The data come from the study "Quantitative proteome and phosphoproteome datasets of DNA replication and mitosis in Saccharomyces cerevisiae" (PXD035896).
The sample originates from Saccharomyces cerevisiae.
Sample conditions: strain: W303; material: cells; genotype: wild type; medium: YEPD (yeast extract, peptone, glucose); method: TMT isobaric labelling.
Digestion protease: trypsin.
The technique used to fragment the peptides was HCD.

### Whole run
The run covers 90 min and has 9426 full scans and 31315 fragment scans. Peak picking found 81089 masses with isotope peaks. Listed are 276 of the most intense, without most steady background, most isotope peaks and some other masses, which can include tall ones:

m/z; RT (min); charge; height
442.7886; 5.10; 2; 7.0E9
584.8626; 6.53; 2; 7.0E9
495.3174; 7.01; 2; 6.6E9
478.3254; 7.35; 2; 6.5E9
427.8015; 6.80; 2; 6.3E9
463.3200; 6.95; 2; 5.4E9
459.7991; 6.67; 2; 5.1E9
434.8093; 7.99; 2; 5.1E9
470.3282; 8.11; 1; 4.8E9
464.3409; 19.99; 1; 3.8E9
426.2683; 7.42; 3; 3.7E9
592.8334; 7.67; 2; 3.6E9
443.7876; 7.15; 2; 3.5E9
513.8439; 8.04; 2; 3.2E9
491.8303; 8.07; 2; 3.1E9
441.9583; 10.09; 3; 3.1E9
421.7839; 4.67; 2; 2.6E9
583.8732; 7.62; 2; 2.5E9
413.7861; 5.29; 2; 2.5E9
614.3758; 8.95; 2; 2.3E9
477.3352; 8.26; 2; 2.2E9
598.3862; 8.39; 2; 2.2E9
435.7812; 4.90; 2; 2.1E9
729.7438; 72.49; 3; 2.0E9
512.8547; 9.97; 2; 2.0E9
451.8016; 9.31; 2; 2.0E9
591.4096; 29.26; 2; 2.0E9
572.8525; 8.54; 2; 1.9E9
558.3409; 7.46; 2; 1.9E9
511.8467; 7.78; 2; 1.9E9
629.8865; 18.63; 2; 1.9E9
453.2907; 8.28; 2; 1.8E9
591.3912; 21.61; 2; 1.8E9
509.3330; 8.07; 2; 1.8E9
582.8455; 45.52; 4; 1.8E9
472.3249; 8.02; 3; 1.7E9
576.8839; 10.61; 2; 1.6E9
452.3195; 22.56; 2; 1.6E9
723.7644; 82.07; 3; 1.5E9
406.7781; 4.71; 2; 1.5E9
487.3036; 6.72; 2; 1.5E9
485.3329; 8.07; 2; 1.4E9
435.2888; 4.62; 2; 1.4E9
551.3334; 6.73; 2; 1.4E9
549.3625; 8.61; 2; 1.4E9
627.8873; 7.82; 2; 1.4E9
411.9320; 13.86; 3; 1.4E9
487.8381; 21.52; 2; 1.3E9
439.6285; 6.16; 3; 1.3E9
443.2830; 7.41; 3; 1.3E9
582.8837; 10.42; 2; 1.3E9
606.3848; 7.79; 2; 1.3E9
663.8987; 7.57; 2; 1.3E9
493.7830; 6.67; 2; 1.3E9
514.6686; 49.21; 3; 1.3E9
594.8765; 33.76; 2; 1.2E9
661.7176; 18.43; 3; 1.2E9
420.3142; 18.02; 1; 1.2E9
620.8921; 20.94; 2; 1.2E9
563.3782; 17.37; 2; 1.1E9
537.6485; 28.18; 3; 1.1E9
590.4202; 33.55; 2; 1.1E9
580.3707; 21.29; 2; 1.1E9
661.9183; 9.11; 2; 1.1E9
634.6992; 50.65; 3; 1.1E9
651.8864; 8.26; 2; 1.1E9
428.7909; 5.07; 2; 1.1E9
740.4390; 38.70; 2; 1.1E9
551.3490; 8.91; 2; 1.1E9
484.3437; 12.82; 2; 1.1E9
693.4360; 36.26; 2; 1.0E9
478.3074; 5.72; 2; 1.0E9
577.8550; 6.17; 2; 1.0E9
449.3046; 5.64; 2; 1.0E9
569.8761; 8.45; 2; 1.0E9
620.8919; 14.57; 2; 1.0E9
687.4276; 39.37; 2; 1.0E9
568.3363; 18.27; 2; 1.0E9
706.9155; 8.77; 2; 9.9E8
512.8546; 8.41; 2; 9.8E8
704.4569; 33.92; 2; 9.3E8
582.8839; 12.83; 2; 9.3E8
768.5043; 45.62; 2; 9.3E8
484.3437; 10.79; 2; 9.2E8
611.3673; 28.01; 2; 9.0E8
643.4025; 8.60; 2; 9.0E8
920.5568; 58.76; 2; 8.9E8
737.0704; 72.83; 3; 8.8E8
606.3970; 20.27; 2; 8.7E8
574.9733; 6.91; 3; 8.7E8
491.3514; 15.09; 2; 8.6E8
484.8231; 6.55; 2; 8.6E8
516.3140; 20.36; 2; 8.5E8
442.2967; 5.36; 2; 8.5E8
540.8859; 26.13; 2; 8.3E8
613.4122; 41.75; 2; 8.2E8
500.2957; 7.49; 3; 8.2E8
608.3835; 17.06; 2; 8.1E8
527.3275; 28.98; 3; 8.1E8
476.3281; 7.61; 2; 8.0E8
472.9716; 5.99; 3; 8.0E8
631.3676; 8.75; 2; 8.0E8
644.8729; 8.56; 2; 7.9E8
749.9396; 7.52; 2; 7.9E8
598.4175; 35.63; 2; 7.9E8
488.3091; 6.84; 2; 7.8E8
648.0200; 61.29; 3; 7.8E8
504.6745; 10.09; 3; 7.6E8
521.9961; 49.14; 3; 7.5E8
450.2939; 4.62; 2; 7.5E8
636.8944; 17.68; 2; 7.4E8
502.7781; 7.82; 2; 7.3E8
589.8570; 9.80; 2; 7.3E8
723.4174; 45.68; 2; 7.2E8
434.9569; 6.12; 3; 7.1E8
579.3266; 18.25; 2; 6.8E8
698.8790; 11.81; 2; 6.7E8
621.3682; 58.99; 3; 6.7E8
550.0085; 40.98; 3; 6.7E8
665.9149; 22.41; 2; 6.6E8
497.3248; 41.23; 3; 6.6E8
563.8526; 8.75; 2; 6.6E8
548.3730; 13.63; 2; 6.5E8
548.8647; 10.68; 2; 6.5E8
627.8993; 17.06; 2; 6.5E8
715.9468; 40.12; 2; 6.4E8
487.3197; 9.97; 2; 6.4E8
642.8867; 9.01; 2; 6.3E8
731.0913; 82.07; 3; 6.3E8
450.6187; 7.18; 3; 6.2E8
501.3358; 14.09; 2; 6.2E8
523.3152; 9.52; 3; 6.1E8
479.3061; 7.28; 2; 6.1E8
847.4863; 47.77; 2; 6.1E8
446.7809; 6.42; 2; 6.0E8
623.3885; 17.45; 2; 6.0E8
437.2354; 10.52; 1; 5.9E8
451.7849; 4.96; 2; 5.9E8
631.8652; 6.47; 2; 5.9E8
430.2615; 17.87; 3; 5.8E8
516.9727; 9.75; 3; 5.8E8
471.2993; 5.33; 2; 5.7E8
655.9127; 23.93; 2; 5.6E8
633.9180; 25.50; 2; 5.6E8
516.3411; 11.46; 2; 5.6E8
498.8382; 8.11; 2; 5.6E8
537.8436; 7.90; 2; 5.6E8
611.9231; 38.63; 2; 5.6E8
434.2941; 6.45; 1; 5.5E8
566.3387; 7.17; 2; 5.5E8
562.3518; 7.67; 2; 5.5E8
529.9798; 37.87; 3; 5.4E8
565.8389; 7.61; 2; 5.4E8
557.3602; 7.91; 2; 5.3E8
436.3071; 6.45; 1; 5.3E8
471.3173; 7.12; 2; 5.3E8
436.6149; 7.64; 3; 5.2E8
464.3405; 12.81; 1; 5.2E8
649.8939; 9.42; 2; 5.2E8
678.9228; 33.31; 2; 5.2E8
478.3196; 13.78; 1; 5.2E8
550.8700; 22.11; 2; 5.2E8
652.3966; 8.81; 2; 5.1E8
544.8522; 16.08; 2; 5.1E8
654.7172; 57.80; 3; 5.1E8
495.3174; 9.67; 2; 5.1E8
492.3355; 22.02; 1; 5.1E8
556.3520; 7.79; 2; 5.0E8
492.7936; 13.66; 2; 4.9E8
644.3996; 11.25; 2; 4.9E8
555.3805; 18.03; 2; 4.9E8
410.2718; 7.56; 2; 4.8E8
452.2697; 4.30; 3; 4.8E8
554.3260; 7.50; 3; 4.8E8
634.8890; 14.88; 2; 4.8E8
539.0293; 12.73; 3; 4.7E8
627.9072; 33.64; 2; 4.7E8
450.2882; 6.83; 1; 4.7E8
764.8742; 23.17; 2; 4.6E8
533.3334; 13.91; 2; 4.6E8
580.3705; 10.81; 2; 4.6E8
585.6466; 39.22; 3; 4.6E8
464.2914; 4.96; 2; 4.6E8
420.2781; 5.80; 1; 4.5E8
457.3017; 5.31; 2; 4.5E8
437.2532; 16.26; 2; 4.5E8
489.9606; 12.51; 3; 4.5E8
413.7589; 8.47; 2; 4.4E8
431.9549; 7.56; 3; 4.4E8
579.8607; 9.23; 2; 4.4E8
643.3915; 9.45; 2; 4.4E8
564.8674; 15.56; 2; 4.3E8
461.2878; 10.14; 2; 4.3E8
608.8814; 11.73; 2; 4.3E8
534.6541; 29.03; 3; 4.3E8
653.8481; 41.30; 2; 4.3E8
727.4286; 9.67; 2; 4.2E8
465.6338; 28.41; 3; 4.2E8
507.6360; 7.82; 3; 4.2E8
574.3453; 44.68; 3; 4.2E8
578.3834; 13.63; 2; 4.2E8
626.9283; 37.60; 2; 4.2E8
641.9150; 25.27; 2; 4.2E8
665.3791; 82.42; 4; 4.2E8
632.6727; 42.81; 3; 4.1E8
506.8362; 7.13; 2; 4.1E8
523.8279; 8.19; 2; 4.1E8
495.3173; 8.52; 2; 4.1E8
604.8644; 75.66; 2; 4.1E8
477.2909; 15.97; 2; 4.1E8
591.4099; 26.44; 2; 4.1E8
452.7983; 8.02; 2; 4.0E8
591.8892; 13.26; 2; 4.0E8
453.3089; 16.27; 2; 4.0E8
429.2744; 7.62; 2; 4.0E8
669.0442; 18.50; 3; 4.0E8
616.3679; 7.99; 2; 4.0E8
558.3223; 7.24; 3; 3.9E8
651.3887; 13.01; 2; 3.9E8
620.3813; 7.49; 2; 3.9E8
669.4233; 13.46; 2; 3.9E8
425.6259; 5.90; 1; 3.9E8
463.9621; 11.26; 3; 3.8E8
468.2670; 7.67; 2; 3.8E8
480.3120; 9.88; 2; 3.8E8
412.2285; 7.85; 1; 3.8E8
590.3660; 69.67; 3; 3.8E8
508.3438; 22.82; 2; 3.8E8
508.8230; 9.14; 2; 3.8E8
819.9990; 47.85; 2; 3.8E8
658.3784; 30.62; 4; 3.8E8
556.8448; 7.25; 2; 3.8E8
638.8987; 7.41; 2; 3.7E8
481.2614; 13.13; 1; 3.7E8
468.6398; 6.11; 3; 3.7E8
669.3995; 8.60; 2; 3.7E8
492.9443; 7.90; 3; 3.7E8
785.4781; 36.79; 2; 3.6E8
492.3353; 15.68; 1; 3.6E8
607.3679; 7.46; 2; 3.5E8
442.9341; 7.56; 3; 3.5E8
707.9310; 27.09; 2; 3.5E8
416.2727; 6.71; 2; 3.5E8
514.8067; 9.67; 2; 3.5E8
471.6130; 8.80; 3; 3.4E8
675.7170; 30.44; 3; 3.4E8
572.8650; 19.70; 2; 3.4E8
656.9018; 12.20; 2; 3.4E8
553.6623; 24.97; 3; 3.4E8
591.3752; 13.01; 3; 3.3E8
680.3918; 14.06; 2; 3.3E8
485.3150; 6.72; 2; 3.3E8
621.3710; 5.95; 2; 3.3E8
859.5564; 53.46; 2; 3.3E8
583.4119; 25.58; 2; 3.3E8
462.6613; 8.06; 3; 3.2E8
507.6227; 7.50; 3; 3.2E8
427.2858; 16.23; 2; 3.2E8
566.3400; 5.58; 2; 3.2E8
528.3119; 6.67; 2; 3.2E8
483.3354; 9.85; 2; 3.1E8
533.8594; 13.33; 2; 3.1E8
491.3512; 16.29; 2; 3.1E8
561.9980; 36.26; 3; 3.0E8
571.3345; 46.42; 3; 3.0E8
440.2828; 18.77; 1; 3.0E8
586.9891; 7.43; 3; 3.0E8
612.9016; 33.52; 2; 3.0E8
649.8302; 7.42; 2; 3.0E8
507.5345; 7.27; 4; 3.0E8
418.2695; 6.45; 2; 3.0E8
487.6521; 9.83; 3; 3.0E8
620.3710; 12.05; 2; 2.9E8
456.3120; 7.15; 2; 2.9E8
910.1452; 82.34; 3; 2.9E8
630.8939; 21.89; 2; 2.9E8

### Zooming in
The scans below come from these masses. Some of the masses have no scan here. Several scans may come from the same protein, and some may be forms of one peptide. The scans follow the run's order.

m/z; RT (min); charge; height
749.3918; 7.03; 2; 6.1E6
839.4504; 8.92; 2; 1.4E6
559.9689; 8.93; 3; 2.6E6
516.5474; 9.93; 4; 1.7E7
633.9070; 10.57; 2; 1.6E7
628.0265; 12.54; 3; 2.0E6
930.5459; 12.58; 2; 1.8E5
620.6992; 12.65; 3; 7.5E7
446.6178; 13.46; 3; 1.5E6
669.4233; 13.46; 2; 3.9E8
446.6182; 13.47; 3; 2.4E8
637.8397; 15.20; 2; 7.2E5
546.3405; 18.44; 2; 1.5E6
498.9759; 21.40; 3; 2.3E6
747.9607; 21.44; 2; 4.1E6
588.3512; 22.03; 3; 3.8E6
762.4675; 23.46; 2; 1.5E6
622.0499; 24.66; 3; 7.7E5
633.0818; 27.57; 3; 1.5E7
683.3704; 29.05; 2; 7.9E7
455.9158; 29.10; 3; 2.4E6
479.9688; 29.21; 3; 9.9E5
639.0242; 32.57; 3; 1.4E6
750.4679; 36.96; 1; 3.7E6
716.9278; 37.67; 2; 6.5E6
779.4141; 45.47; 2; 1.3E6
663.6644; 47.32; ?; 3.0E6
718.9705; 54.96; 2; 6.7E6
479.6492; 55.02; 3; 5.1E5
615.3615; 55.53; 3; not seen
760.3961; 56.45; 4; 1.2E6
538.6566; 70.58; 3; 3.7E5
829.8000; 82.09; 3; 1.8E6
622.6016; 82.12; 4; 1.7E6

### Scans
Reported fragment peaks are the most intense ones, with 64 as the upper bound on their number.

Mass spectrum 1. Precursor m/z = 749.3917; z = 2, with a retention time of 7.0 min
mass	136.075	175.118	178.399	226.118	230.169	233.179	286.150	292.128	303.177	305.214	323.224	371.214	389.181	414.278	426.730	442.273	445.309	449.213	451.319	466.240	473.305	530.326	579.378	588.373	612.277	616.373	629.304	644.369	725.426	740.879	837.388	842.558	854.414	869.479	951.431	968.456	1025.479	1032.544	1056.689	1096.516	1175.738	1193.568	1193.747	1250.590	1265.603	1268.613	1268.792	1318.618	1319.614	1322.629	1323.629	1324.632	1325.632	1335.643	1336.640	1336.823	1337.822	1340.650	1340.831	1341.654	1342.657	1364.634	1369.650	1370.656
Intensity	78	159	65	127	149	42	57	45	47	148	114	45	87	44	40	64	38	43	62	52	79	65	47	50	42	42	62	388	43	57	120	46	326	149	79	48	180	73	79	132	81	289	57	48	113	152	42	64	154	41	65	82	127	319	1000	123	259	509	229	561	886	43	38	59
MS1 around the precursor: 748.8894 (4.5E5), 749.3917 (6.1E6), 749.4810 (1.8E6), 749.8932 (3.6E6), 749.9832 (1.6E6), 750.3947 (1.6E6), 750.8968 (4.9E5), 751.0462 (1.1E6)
Possible sequences:
1. (+304.21)-PAGNPQYYQR (0.99)
Source protein: Cytochrome B pre-mRNA-processing protein 6 (CBP6, P07253)
Peak assignments: b4 (644.369), y6 (854.414), y8 (1025.479), y1 (175.118), b6 (869.479), whole tag (305.214), y9 (1096.516), y6-NH3 (837.388), int. PQY (389.181), b2 (473.305), y7-NH3 (951.431), imm. Y (136.075), b7 (1032.544), b3 (530.326), y4 (629.304), precursor-NH3++ (740.879), y2-NH3 (286.150), y3 (466.240), y7 (968.456), y2 (303.177), y3-NH3 (449.213), y4-NH3 (612.277), a4 (616.373), a2 (445.309)

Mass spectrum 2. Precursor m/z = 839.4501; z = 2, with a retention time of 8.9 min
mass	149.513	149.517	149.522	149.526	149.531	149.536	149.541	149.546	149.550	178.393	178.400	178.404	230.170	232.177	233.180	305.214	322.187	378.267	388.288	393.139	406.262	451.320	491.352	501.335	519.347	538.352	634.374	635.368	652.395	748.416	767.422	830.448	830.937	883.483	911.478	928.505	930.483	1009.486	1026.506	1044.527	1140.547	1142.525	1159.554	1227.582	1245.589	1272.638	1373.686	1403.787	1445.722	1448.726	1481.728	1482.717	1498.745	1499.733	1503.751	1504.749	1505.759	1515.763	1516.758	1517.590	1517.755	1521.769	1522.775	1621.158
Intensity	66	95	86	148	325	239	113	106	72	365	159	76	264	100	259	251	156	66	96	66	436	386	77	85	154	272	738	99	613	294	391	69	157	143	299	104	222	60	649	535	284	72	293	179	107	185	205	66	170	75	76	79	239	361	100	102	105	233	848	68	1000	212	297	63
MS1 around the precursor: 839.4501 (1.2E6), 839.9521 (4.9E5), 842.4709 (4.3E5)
Possible sequences:
1. (+304.21)-TIDNYDNSK(+304.21) (0.99)
Source protein: GTP cyclohydrolase-2 (RIB1, P38066)
Peak assignments: b3 (634.374), b6 (1026.506), y3 (652.395), y6 (1044.527), b1 (406.262), y4 (767.422), y1 (451.320), b5 (911.478), b4 (748.416), y7 (1159.554), b7 (1140.547), y2 (538.352), whole tag (305.214), y5 (930.483), y8 (1272.638), b8 (1227.582), precursor-NH3++ (830.937), b2 (519.347), a5 (883.483), y3-NH3 (635.368), b2-H2O (501.335), a2 (491.352), y7-NH3 (1142.525), precursor-H2O++ (830.448), a1 (378.267), int. DNY (393.139), b6-NH3 (1009.486)

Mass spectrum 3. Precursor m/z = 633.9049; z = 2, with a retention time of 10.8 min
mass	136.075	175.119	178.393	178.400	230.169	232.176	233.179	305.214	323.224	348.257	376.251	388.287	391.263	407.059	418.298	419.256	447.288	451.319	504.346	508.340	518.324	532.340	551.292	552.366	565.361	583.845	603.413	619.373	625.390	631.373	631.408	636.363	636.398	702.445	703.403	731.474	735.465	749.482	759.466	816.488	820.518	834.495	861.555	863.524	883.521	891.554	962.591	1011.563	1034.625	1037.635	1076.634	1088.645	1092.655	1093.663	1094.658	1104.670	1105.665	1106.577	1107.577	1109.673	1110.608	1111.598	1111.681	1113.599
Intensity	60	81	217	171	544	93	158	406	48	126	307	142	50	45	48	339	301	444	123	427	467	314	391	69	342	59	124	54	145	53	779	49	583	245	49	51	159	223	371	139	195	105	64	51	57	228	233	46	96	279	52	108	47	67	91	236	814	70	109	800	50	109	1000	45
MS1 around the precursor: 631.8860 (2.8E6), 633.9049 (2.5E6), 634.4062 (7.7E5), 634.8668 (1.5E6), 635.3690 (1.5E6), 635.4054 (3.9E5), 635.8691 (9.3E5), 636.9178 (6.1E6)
Possible sequences:
1. (+304.21)-AAALAGGK(+304.21) (0.99)
Source protein: Small ribosomal subunit protein eS25A (RPS25A, Q3E792) (or a close relative)
Peak assignments: b4 (631.408), y4 (636.398), b3 (518.324), y1 (451.319), y2 (508.340), whole tag (305.214), b6 (759.466), y3 (565.361), b1 (376.251), b2 (447.288), b5 (702.445), y7 (891.554), y5 (749.482), y6 (820.518), precursor-NH3++ (625.390), b7 (816.488), a1 (348.257), a4 (603.413), y4-NH3 (619.373), a6 (731.474)

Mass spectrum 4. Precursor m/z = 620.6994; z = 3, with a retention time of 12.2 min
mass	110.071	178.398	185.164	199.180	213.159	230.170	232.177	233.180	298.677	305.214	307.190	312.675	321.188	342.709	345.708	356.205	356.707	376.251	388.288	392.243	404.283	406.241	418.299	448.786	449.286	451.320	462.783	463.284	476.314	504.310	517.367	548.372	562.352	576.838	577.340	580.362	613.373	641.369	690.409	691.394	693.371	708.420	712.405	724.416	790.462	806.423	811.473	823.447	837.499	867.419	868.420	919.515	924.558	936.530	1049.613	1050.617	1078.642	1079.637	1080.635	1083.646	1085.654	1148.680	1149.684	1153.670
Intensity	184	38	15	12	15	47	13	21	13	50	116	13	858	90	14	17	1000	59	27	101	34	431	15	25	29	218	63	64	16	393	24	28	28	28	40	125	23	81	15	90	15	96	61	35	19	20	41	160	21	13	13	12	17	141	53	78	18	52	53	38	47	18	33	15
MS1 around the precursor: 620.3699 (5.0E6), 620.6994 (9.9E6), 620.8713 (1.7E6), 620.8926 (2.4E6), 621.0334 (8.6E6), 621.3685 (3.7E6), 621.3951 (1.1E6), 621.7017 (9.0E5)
Possible sequences:
1. (+304.21)-AQHAVILDQEK(+304.21) (0.99)
Source protein: Small ribosomal subunit protein eS25A (RPS25A, Q3E792) (or a close relative)
Peak assignments: b4++ (356.707), b3++ (321.188), b5++ (406.241), b2 (504.310), y1 (451.320), imm. H (110.071), y4 (823.447), y5 (936.530), y2 (580.362), y3 (708.420), y3-NH3 (691.394), b3 (641.369), b6++ M+1 (463.284), b6++ (462.783), b4 (712.405), b1 (376.251), y6 (1049.613), whole tag (305.214), b5 (811.473), y2-H2O (562.352), b8++ (576.838), a3 (613.373), y4-NH3 (806.423), y7 (1148.680), b6 (924.558), a2 (476.314), int. VI-CO (185.164), y3-H2O (690.409), int. VI (213.159), y3-H2O++ (345.708), b3-NH3++ (312.675)

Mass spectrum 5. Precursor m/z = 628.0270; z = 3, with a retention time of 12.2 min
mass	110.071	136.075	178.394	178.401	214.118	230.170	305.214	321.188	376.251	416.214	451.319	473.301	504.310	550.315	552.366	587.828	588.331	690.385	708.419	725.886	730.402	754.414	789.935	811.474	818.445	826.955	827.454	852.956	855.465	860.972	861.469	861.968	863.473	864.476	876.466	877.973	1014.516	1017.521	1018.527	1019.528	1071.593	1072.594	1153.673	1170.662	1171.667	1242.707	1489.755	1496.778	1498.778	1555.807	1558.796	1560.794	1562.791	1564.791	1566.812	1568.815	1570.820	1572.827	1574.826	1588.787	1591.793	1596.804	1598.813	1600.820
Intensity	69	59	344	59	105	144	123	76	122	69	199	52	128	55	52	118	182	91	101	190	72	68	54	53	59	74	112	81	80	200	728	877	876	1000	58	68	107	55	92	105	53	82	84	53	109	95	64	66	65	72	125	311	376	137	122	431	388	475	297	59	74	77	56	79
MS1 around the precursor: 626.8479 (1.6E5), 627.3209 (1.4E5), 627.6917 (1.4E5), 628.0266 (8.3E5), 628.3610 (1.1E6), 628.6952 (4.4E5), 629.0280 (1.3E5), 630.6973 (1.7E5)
Possible sequences:
1. (+304.21)-AQHAVILDQEK(+304.21) + a sodium ion in place of a proton (+21.982 Da) (site open) (0.40)
Source protein: Small ribosomal subunit protein eS25A (RPS25A, Q3E792) (or a close relative), if the peptide is right
Peak assignments: y1 (451.319), b2 (504.310), whole tag (305.214), b1 (376.251), b8++ (587.828), y3 (708.419), b3++ (321.188), imm. H (110.071), y7 (1170.662), y6 (1071.593), b5 (811.474)

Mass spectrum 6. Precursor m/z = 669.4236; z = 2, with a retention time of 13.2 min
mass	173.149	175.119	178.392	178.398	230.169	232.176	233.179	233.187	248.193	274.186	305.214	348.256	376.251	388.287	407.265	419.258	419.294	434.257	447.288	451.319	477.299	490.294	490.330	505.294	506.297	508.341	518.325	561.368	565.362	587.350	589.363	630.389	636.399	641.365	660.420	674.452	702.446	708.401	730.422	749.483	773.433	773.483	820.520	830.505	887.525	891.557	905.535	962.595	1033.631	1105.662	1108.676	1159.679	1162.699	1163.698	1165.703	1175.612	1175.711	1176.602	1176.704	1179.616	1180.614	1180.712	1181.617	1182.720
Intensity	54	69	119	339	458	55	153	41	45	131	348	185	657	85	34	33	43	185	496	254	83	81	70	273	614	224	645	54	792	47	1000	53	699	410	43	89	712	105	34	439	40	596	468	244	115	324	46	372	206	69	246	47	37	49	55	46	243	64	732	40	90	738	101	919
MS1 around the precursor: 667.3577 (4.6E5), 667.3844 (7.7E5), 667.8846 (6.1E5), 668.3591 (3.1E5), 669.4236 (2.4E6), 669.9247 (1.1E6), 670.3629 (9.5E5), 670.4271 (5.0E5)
Against scan 3, the neutral mass is about 71.04 Da heavier. Shared peaks include scan 3's b3, y1, y2, y3, y4, y5, y6 and y7. Moved by the same mass: scan 3's b4 to 702.446 (b5 here), b5 to 773.483 (b6 here), b6 to 830.505 (b7 here), b7 to 887.525 (b8 here).
Possible sequences:
1. (+304.21)-AAAALAGGK(+304.21) (0.99)
Source protein: Small ribosomal subunit protein eS25A (RPS25A, Q3E792) (or a close relative)
Peak assignments: b4 (589.363), y3 (565.362), b5 (702.446), y4 (636.399), b1 (376.251), b3 (518.325), b6 (773.483), b2 (447.288), y6 (820.520), y5 (749.483), y8 (962.595), whole tag (305.214), y7 (891.557), y1 (451.319), b7 (830.505), y2 (508.341), a1 (348.256), b8 (887.525), a5 (674.452), a3 (490.330), a4 (561.368), precursor-H2O++ (660.420), a2 (419.294)

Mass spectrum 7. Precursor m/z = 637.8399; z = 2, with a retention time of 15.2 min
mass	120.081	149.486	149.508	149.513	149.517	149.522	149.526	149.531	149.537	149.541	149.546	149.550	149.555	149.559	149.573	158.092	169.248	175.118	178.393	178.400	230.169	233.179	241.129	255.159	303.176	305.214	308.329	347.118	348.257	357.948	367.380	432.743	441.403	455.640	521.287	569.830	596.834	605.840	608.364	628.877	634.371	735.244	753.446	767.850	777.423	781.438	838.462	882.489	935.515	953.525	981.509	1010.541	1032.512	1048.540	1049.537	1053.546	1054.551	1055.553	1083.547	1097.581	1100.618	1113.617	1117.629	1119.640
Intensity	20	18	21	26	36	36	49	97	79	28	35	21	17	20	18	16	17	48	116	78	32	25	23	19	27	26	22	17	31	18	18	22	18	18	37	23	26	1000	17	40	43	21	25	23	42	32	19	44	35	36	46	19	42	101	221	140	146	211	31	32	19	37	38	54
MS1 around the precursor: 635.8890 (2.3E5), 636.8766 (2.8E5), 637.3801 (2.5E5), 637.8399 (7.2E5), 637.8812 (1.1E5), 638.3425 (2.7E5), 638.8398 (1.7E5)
Possible sequences:
1. (+304.21)-ESLFTAM(+15.99)R (0.90)
Source protein: Cytochrome B pre-mRNA-processing protein 6 (CBP6, P07253)
Peak assignments: precursor-CH4SO++ (605.840), y1 (175.118), b5 (882.489), b3 (634.371), y7-CH4SO (777.423), b2 (521.287), b6 (953.525), b6-H2O (935.515), b4 (781.438), whole tag (305.214), a4 (753.446), imm. F (120.081), y1-NH3 (158.092)

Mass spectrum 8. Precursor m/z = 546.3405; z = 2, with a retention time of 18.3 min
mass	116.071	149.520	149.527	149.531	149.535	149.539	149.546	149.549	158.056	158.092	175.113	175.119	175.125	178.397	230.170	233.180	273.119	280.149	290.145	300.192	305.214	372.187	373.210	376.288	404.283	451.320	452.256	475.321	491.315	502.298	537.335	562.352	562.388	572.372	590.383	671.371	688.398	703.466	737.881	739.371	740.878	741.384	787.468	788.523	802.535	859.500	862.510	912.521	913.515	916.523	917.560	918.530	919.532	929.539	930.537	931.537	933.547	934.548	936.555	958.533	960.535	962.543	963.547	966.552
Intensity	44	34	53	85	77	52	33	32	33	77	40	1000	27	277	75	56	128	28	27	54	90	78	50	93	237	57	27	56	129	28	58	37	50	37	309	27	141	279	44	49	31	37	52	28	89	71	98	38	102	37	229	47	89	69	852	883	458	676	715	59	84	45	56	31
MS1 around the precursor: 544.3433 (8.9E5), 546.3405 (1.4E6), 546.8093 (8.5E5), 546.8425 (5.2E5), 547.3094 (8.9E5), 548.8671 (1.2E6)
Possible sequences:
1. (+304.21)-VSVLVDR (0.99)
Source protein: Small ribosomal subunit protein eS25A (RPS25A, Q3E792) (or a close relative)
Peak assignments: y1 (175.119), b3 (590.383), b4 (703.466), b1 (404.283), b6 (917.560), y6 (688.398), b2 (491.315), y2-NH3 (273.119), a1 (376.288), whole tag (305.214), b5 (802.535), y3-NH3 (372.187), y1-NH3 (158.092), precursor-H2O++ (537.335), int. SVL (300.192), a3 (562.388), b3-H2O (572.372), y4 (502.298), y2 (290.145), y6-NH3 (671.371)

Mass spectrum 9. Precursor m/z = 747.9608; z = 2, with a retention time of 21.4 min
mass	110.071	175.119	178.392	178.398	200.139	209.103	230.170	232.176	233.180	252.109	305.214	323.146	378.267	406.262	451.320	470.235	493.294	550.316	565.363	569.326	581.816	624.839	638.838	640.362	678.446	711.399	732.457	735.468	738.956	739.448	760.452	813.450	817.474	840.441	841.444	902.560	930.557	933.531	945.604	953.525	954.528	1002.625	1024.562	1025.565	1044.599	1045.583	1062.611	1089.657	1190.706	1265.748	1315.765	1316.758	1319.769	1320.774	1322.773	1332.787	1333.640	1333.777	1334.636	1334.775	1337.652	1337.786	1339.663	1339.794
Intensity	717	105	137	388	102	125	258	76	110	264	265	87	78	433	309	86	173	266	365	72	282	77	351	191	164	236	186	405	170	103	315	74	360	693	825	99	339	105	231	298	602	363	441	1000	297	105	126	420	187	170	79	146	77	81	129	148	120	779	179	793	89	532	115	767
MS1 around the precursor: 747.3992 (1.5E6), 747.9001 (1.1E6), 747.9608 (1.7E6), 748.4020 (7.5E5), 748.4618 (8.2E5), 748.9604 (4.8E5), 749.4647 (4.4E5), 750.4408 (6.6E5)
Possible sequences:
1. (+304.21)-TSGPLGLNK(+304.21) (0.99)
Source protein: Cytochrome B pre-mRNA-processing protein 6 (CBP6, P07253)
Peak assignments: b1 (406.262), y8 (1089.657), y4 (735.468), y2 (565.363), y7 (1002.625), b6 (817.474), b7 (930.557), b5 (760.452), y1 (451.320), b8 (1044.599), b3 (550.316), whole tag (305.214), y6 (945.604), a5 (732.457), b2 (493.294), precursor-H2O++ (738.956), y3 (678.446), precursor-NH3++ (739.448), a7 (902.560), a1 (378.267)

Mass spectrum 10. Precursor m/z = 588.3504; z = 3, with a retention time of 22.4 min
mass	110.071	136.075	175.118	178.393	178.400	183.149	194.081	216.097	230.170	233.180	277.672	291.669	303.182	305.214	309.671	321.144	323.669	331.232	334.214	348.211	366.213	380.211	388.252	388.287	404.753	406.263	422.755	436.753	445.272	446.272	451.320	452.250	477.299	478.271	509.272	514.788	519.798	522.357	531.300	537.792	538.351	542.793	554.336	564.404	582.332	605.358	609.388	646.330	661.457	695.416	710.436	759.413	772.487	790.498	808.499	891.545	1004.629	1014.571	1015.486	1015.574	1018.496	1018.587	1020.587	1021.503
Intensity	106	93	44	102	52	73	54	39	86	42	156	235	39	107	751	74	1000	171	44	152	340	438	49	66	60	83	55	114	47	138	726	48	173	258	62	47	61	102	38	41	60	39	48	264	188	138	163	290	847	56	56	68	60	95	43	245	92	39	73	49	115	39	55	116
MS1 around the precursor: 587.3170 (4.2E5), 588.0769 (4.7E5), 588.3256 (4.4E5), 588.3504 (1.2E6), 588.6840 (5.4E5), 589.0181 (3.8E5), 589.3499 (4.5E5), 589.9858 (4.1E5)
Possible sequences:
1. (+304.21)-M(+15.99)GHLLTEPLK(+304.21) (0.99)
Source protein: GTP cyclohydrolase-2 (RIB1, P38066)
Peak assignments: b3++ (323.669), y3 (661.457), y1 (451.320), b4++ (380.211), b3 (646.330), y2 (564.404), b6-H2O++ (478.271), y5 (891.545), b3-CH4SO (582.332), y3++ (331.232), b5++ (436.753), whole tag (305.214), imm. H (110.071), y4 (790.498), y6 (1004.629), b4 (759.413), b2 (509.272), y4-H2O (772.487), b4-CH4SO (695.416), b1 (452.250), b2-CH4SO (445.272), b5-CH4SO (808.499), b7-H2O++ (542.793)

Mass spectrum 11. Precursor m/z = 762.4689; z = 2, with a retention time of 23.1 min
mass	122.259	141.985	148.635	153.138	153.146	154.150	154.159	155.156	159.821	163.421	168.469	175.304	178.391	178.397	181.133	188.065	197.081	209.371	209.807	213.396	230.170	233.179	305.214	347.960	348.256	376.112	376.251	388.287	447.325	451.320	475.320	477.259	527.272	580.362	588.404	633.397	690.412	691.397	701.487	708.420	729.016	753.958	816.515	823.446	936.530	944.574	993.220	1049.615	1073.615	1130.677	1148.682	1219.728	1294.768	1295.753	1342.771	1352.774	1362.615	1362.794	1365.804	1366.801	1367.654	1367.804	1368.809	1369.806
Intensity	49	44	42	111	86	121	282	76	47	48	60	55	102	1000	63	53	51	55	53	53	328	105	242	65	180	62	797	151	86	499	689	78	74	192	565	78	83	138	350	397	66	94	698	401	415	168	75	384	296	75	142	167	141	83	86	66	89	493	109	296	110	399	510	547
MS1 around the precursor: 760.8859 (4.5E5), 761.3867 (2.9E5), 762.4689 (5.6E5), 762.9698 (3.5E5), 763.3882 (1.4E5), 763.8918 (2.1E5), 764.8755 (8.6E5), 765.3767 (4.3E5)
Relative to scan 4, this peptide measures about 336.15 Da lighter. The peaks in common include that scan's b1, y1, y2, y3, y4, y5, y6 and y7. Shifted by that mass: scan 4's b5 to 475.320 (b2 here), b6 to 588.404 (b3 here).
Possible sequences:
1. (+304.21)-AVILDQEK(+304.21) (0.99)
Source protein: Small ribosomal subunit protein eS25A (RPS25A, Q3E792) (or a close relative)
Peak assignments: b1 (376.251), b5 (816.515), b2 (475.320), b3 (588.404), y1 (451.320), y5 (936.530), y4 (823.446), y3 (708.420), y6 (1049.615), b4 (701.487), b7 (1073.615), whole tag (305.214), y2 (580.362), a1 (348.256), b6 (944.574), y7 (1148.682), y3-NH3 (691.397), precursor-NH3++ (753.958), a2 (447.325), y3-H2O (690.412), y7-H2O (1130.677)

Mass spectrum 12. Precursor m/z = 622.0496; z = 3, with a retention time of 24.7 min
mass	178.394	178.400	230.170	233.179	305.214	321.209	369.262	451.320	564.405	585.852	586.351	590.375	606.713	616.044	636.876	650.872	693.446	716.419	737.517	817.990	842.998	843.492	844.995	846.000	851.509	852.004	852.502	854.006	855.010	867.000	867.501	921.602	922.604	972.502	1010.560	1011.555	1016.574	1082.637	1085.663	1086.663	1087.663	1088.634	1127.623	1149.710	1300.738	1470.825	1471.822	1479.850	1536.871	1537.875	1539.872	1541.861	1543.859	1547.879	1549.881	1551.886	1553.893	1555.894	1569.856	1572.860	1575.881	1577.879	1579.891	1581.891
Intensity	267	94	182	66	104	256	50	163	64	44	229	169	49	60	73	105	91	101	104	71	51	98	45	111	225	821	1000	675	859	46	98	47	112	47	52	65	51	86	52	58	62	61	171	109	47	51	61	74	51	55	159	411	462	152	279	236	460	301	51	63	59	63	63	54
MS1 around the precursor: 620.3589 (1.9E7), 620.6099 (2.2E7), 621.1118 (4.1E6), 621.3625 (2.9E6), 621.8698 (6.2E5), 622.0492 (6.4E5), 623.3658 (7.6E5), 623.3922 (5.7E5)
Possible sequences:
1. (+304.21)-K(+304.21)PSLDEIK(+304.21) with a sodium ion in place of a proton (+21.982 Da); the site is not settled (0.40)
Source protein: Cytochrome B pre-mRNA-processing protein 6 (CBP6, P07253), if the peptide is right
Peak assignments: b5++ (586.351), y7 (1127.623), y1 (451.320), b6++ (650.872), b1 (737.517), whole tag (305.214), y3 (693.446), y2 (564.405), precursor-H2O+++ (616.044), b1++ (369.262), b3 (921.602), b6 (1300.738)

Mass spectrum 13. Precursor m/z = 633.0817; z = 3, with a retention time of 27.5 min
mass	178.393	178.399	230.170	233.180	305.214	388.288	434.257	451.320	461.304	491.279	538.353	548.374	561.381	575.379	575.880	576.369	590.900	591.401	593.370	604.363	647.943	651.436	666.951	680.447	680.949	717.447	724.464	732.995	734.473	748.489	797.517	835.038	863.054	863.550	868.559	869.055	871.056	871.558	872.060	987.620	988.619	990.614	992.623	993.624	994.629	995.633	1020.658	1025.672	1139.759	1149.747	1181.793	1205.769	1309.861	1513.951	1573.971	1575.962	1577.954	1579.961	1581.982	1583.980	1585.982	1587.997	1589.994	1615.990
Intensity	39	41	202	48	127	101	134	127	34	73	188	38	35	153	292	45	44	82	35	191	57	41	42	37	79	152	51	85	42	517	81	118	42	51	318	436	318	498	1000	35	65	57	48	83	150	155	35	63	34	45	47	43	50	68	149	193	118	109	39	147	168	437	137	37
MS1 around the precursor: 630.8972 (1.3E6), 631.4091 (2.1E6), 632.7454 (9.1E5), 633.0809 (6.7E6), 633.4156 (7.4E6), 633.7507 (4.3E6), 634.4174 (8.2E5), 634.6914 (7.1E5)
Possible sequences:
1. (+304.21)-EGIIK(+304.21)PISK(+304.21) (0.99)
Source protein: Small ribosomal subunit protein eS25A (RPS25A, Q3E792) (or a close relative)
Peak assignments: y4 (748.489), b3 (604.363), y2 (538.353), b5++ (575.379), b4 (717.447), b1 (434.257), whole tag (305.214), y1 (451.320), b2 (491.279), b5 (1149.747), a3 (576.369), y5++ (590.900), y3 (651.436), b7++ (680.447)

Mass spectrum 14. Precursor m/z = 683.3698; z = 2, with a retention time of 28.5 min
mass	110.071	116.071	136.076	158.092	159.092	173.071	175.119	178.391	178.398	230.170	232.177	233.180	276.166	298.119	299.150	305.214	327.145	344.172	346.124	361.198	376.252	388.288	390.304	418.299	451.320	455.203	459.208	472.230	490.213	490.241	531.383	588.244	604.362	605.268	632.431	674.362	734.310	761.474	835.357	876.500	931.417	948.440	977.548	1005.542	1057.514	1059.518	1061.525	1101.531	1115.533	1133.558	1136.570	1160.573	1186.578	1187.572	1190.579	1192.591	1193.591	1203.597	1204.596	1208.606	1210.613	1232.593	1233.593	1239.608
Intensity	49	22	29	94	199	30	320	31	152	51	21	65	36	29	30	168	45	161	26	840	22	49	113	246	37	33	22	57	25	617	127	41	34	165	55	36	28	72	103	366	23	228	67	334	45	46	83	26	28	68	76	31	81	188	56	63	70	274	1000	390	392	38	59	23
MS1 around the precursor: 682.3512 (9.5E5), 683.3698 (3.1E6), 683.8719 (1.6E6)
Possible sequences:
1. (+304.21)-ILTEDEWR (0.99)
Source protein: Cyclin-dependent kinases regulatory subunit (CKS1, P20486)
Peak assignments: y2 (361.198), y3 (490.241), b5 (876.500), b6 (1005.542), y1 (175.119), b1 (418.299), y7 (948.440), imm. W (159.092), whole tag (305.214), y4 (605.268), y2-NH3 (344.172), b2 (531.383), a1 (390.304), y6 (835.357), y1-NH3 (158.092), b4 (761.474), a6 (977.548), y3-H2O (472.230), b3 (632.431), y4-NH3 (588.244), precursor-H2O++ (674.362), y5 (734.310), int. TED (346.124), y7-NH3 (931.417), int. LTED (459.208)

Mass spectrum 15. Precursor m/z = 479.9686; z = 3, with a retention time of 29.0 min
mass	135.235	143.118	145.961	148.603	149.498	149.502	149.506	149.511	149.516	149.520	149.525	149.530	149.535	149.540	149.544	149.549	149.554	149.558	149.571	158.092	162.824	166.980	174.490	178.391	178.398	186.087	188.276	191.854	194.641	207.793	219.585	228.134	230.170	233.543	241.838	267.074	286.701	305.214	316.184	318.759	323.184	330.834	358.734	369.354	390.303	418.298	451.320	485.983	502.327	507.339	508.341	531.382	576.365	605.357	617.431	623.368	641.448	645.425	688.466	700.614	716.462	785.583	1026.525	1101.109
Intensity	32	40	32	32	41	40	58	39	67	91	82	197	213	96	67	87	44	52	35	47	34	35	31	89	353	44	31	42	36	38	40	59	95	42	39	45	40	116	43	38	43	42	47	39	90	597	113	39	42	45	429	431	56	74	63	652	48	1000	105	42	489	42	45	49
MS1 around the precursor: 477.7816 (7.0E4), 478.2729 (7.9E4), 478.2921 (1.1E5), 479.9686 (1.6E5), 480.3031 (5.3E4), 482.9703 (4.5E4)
Possible sequences:
1. (+304.21)-LINAVDGK(+304.21) (0.99)
Source protein: Cytochrome B pre-mRNA-processing protein 6 (CBP6, P07253)
Peak assignments: b3 (645.425), y3 (623.368), b1 (418.298), b4 (716.462), b2 (531.382), y2 (508.341), whole tag (305.214), y1 (451.320), a4 (688.466), a1 (390.303), y3-H2O (605.357), a3 (617.431), int. IN (228.134), int. NA-CO (158.092), int. NA (186.087)

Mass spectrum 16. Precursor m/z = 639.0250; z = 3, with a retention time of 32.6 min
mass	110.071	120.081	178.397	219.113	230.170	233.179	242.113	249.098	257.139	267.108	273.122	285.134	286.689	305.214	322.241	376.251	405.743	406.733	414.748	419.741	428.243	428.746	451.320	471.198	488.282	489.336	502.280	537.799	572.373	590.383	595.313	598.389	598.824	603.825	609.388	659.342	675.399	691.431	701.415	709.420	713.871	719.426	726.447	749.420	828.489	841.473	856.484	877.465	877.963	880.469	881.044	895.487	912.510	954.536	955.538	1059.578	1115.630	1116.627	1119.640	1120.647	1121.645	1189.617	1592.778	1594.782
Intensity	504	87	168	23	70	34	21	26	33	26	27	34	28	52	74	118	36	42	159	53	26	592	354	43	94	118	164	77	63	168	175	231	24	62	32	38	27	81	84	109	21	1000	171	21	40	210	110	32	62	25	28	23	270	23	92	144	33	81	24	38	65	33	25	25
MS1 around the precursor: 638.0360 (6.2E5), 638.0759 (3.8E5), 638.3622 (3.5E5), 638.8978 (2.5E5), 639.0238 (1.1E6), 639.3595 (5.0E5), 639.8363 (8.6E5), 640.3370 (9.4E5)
Possible sequences:
1. (+304.21)-AITEHFADQFK(+304.21) (0.99)
Source protein: Heat shock protein homolog SSE2 (SSE2, P32590)
Peak assignments: b4 (719.426), b5++ (428.746), imm. H (110.071), y1 (451.320), y5 (912.510), y2 (598.389), y4 (841.473), b8++ (595.313), y3 (726.447), b3 (590.383), b6++ (502.280), y6 (1059.578), b1 (376.251), b2 (489.336), b5 (856.484), y3-NH3 (709.420), imm. F (120.081), b4-H2O (701.415), a4 (691.431), b7++ (537.799), b3-H2O (572.373), b5-H2O++ (419.741), whole tag (305.214), int. HFAD (471.198), a5 (828.489), b9++ (659.342), int. HF (285.134), b8 (1189.617), int. HF-CO (257.139), int. EH (267.108), int. EH-H2O (249.098), y7++ (598.824), y5-NH3 (895.487), int. FA (219.113), y9++ (713.871)

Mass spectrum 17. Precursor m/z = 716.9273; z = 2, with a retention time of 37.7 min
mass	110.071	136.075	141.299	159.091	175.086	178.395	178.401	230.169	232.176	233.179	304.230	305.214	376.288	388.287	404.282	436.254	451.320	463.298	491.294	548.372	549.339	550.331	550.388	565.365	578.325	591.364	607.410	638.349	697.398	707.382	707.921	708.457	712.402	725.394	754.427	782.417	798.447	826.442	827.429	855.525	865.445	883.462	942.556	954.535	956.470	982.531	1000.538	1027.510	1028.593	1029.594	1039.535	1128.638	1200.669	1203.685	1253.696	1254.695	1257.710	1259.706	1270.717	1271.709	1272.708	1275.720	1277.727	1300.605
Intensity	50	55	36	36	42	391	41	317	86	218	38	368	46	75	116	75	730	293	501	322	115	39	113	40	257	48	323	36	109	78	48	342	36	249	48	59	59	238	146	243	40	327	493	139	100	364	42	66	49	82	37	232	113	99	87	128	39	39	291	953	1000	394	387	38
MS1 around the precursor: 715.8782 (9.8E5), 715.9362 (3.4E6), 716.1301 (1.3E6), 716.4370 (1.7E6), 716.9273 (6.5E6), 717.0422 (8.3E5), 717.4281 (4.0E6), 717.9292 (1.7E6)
Possible sequences:
1. (+304.21)-WSFTGVK(+304.21) (0.99)
Source protein: Heat shock protein homolog SSE2 (SSE2, P32590)
Peak assignments: y1 (451.320), b1 (491.294), y6 (942.556), whole tag (305.214), b6 (982.531), y4 (708.457), b5 (883.462), y3 (607.410), a1 (463.298), b2 (578.325), b3 (725.394), y5 (855.525), b4 (826.442), a6 (954.535), y2 (550.388), a3 (697.398), b3-H2O (707.382), a4 (798.447), precursor-H2O++ (707.921), b5-H2O (865.445), a2 (550.331), imm. W (159.091)

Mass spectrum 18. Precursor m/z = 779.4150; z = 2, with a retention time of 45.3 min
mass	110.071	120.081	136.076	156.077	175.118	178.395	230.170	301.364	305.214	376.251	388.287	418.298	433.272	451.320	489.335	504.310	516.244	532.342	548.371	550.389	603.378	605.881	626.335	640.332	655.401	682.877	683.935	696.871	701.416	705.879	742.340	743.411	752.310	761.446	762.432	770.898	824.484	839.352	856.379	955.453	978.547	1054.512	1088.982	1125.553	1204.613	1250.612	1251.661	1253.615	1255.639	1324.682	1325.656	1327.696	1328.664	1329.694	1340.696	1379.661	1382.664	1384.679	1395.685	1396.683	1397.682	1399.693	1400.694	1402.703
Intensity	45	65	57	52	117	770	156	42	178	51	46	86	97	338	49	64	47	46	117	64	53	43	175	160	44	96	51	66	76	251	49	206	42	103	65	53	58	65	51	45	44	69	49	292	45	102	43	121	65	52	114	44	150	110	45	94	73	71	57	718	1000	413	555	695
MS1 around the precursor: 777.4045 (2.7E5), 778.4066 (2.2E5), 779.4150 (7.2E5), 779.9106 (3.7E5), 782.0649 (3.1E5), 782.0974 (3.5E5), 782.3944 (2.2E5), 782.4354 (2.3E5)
Possible sequences: no reliable match

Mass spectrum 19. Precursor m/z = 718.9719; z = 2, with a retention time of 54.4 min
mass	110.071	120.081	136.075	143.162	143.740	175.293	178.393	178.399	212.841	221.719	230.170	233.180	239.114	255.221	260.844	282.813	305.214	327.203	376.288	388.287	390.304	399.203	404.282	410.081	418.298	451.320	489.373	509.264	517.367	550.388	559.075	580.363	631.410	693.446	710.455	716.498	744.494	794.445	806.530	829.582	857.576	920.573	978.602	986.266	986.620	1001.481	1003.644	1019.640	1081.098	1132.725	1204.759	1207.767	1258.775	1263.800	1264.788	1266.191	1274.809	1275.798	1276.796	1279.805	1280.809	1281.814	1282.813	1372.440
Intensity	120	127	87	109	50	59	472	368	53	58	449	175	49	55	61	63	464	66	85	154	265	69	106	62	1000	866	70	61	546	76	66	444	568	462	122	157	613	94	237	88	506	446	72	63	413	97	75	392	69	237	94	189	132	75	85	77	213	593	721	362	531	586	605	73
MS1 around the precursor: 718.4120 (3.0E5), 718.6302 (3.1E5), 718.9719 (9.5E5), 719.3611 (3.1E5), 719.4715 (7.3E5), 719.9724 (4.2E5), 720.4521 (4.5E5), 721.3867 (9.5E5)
Possible sequences:
1. (+304.21)-LVNLLEK(+304.21) (0.99)
Source protein: Cytochrome B pre-mRNA-processing protein 6 (CBP6, P07253)
Peak assignments: b1 (418.298), y1 (451.320), b4 (744.494), b3 (631.410), b2 (517.367), b5 (857.576), whole tag (305.214), y3 (693.446), y5 (920.573), y2 (580.363), b6 (986.620), y6 (1019.640), a1 (390.304), y4 (806.530), a4 (716.498), precursor-NH3++ (710.455), a5 (829.582), a2 (489.373), int. VNL (327.203)

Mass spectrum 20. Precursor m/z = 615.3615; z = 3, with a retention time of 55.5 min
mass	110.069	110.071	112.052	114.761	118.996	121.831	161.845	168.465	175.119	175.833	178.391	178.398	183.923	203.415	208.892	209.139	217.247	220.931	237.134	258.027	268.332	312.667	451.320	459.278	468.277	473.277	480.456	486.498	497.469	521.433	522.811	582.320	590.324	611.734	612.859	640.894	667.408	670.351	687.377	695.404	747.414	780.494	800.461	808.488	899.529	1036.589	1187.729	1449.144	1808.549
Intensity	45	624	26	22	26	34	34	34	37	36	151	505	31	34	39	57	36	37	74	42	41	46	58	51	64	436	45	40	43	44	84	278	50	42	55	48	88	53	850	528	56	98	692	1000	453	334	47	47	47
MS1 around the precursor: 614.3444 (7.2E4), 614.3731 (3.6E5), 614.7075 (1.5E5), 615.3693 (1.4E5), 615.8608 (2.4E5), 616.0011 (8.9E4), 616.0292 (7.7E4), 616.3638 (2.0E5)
Possible sequences:
1. (+304.21)-YNLLHVLPTLNSR (0.99)
Source protein: Ribonuclease MRP protein subunit SNM1 (SNM1, P40993)
Peak assignments: b4 (808.488), y6 (687.377), y7 (800.461), imm. H (110.071), b3 (695.404), y8 (899.529), b5++ (473.277), y9 (1036.589), b2 (582.320), a4 (780.494), a3 (667.408), b6++ (522.811), int. HV (237.134), b1 (468.277), int. HV-CO (209.139), y6-NH3 (670.351), y5 (590.324), y1 (175.119)

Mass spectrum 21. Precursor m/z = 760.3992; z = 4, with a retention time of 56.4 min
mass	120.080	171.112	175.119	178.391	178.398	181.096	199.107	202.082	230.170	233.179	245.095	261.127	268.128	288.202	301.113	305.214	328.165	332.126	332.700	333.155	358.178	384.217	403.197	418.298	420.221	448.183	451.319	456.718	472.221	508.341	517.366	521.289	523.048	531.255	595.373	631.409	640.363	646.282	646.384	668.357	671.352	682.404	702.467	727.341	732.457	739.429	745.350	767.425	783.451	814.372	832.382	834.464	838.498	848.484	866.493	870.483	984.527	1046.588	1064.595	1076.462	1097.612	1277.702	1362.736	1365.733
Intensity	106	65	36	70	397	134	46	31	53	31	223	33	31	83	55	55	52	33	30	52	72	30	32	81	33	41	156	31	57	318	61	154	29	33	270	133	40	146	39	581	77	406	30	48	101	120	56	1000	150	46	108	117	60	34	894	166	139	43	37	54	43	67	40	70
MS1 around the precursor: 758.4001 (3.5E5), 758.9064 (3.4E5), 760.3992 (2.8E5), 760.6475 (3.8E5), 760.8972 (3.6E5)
Possible sequences:
1. (+304.21)-SEFVVPTFGQDVSPM(+15.99)INSTSSGK(+304.21) (0.99)
Source protein: Ribonuclease MRP protein subunit SNM1 (SNM1, P40993)
Peak assignments: b4 (767.425), b5 (866.493), b3 (668.357), y4 (682.404), y2 (508.341), y3 (595.373), int. PM(+15.99) (245.095), y6 (870.483), y1 (451.319), b2 (521.289), y5 (783.451), int. PTFGQD (646.282), y7 (984.527), int. PT-H2O (181.096), a4 (739.429), imm. F (120.080), y10++ (671.352), int. PM(+15.99)I (358.178), y10-CH4SO (1277.702), int. PT-CO (171.112), a5 (838.498), int. PM(+15.99)IN (472.221), int. GQD (301.113), whole tag (305.214), int. FGQ (333.155), int. PT (199.107), b7-H2O (1046.588), y8 (1097.612), int. FGQD (448.183), a3 (640.363), b7 (1064.595), b5-H2O (848.484), int. SPM(+15.99) (332.126), int. PTFGQ (531.255), int. M(+15.99)I (261.127), int. PTFG (403.197), int. NS (202.082), y4-H2O++ (332.700)

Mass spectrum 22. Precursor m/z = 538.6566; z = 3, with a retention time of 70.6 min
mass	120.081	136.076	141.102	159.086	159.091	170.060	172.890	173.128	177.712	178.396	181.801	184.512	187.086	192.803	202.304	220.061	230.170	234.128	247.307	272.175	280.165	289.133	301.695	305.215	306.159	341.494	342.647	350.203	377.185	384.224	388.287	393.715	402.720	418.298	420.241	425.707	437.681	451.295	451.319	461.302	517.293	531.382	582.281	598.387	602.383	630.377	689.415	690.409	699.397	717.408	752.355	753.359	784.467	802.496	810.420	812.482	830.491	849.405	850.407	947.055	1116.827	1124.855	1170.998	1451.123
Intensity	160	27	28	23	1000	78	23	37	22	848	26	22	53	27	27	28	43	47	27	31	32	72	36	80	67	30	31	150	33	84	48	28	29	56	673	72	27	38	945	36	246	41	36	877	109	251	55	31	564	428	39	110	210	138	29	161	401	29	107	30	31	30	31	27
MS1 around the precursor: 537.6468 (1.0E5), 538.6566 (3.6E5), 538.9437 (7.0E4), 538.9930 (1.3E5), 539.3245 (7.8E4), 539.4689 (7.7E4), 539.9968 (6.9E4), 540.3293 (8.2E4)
Possible sequences:
1. (+304.21)-DPISLWFK(+304.21) (0.98)
Source protein: Phosphoribomutase (PRM15, Q03262)
Peak assignments: imm. W (159.091), y1 (451.319), y2 (598.387), b1 (420.241), b4-H2O (699.397), b4 (717.408), b5 (830.491), b3 (630.377), b2 (517.293), y3 (784.467), b5-H2O (812.482), imm. F (120.081), a5 (802.496), a3 (602.383), y3-NH3++ (384.224), whole tag (305.215), a4 (689.415)

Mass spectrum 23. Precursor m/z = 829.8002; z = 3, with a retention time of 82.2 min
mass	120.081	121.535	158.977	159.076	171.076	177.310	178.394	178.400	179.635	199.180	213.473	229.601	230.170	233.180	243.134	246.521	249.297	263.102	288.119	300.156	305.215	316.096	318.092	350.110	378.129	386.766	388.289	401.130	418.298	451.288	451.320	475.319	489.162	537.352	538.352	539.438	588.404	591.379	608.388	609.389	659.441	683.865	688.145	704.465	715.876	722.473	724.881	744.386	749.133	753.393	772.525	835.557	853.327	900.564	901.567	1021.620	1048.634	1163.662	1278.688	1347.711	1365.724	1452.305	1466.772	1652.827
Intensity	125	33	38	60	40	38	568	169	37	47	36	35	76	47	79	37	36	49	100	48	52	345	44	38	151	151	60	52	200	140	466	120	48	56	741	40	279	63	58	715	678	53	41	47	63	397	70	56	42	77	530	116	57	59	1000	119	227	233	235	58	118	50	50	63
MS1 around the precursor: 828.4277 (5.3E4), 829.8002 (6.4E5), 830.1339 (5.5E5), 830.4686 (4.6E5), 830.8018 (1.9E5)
Possible sequences:
1. (+304.21)-LGLALEFDDSTGELLASK(+304.21) (0.99)
Source protein: GTP cyclohydrolase-2 (RIB1, P38066)
Peak assignments: b6 (901.567), y2 (538.352), y3 (609.389), b4 (659.441), b5 (772.525), y1 (451.320), y4 (722.473), b3 (588.404), b9 (1278.688), b8 (1163.662), b7 (1048.634), b1 (418.298), int. FDD (378.129), imm. F (120.081), b2 (475.319), y7 (1021.620), b10 (1365.724), y5 (835.557), int. TGE (288.119), int. LE (243.134), b13 (1652.827), y3-H2O (591.379), int. TG (159.076), b10-H2O (1347.711), whole tag (305.215), b11 (1466.772), int. FD (263.102), int. GEL (300.156), y4-H2O (704.465), int. DDS (318.092)

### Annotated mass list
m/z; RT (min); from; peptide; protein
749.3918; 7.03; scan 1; (+304.21)-PAGNPQYYQR; CBP6
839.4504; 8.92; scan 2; (+304.21)-TIDNYDNSK(+304.21); RIB1
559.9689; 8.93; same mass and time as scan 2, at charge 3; (+304.21)-TIDNYDNSK(+304.21); RIB1
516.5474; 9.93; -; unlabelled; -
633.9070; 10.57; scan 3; (+304.21)-AAALAGGK(+304.21); RPS25A (or a close relative)
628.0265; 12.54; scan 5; (+304.21)-AQHAVILDQEK(+304.21) and a sodium ion in place of a proton (+21.982 Da), position not fixed by the fragments (only a guess); RPS25A (or a close relative), if the peptide is right
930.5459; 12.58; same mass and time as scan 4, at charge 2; (+304.21)-AQHAVILDQEK(+304.21); RPS25A (or a close relative)
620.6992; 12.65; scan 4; (+304.21)-AQHAVILDQEK(+304.21); RPS25A (or a close relative)
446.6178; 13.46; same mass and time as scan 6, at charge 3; (+304.21)-AAAALAGGK(+304.21); RPS25A (or a close relative)
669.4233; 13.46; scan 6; (+304.21)-AAAALAGGK(+304.21); RPS25A (or a close relative)
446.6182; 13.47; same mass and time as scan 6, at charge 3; (+304.21)-AAAALAGGK(+304.21); RPS25A (or a close relative)
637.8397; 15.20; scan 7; (+304.21)-ESLFTAM(+15.99)R; CBP6
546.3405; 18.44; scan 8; (+304.21)-VSVLVDR; RPS25A (or a close relative)
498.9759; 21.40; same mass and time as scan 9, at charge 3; (+304.21)-TSGPLGLNK(+304.21); CBP6
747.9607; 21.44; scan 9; (+304.21)-TSGPLGLNK(+304.21); CBP6
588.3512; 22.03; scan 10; (+304.21)-M(+15.99)GHLLTEPLK(+304.21); RIB1
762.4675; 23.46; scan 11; (+304.21)-AVILDQEK(+304.21); RPS25A (or a close relative)
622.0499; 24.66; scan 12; (+304.21)-K(+304.21)PSLDEIK(+304.21) + a sodium ion in place of a proton (+21.982 Da) (site open) (only a guess); CBP6, if the peptide is right
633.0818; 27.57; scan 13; (+304.21)-EGIIK(+304.21)PISK(+304.21); RPS25A (or a close relative)
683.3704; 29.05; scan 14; (+304.21)-ILTEDEWR; CKS1
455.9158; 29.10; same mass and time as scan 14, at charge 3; (+304.21)-ILTEDEWR; CKS1
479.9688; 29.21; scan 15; (+304.21)-LINAVDGK(+304.21); CBP6
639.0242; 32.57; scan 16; (+304.21)-AITEHFADQFK(+304.21); SSE2
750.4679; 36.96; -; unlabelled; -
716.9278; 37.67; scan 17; (+304.21)-WSFTGVK(+304.21); SSE2
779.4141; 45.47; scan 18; unlabelled; -
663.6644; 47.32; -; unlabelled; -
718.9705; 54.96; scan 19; (+304.21)-LVNLLEK(+304.21); CBP6
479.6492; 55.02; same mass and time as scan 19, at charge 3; (+304.21)-LVNLLEK(+304.21); CBP6
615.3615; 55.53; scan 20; (+304.21)-YNLLHVLPTLNSR; SNM1
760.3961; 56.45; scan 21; (+304.21)-SEFVVPTFGQDVSPM(+15.99)INSTSSGK(+304.21); SNM1
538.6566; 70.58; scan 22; (+304.21)-DPISLWFK(+304.21); PRM15
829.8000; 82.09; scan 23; (+304.21)-LGLALEFDDSTGELLASK(+304.21); RIB1
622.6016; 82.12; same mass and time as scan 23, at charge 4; (+304.21)-LGLALEFDDSTGELLASK(+304.21); RIB1

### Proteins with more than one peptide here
- Scans 1, 7, 9, 15 and 19: 5 peptides of Cytochrome B pre-mRNA-processing protein 6 (CBP6, P07253). These scans cover residues 14-20, 73-81, 129-146 and 149-156 of its 162 residues. Scan 12 may belong here too.
- Scans 2, 10 and 23: 3 peptides of GTP cyclohydrolase-2 (RIB1, P38066). These scans cover residues 2-10, 113-130 and 305-314 of its 345 residues.
- Scans 3, 4, 6, 8, 11 and 13: 6 peptides of Small ribosomal subunit protein eS25A (RPS25A, Q3E792). These scans cover residues 13-21, 36-46, 62-68 and 86-94 of its 108 residues. Each could also come from a close relative. Scan 5 may belong here too.
- Scans 16 and 17: 2 peptides of Heat shock protein homolog SSE2 (SSE2, P32590). These scans cover residues 240-250 and 462-468 of its 693 residues.
- Scans 20 and 21: 2 peptides of Ribonuclease MRP protein subunit SNM1 (SNM1, P40993). These scans cover residues 18-30 and 119-141 of its 198 residues.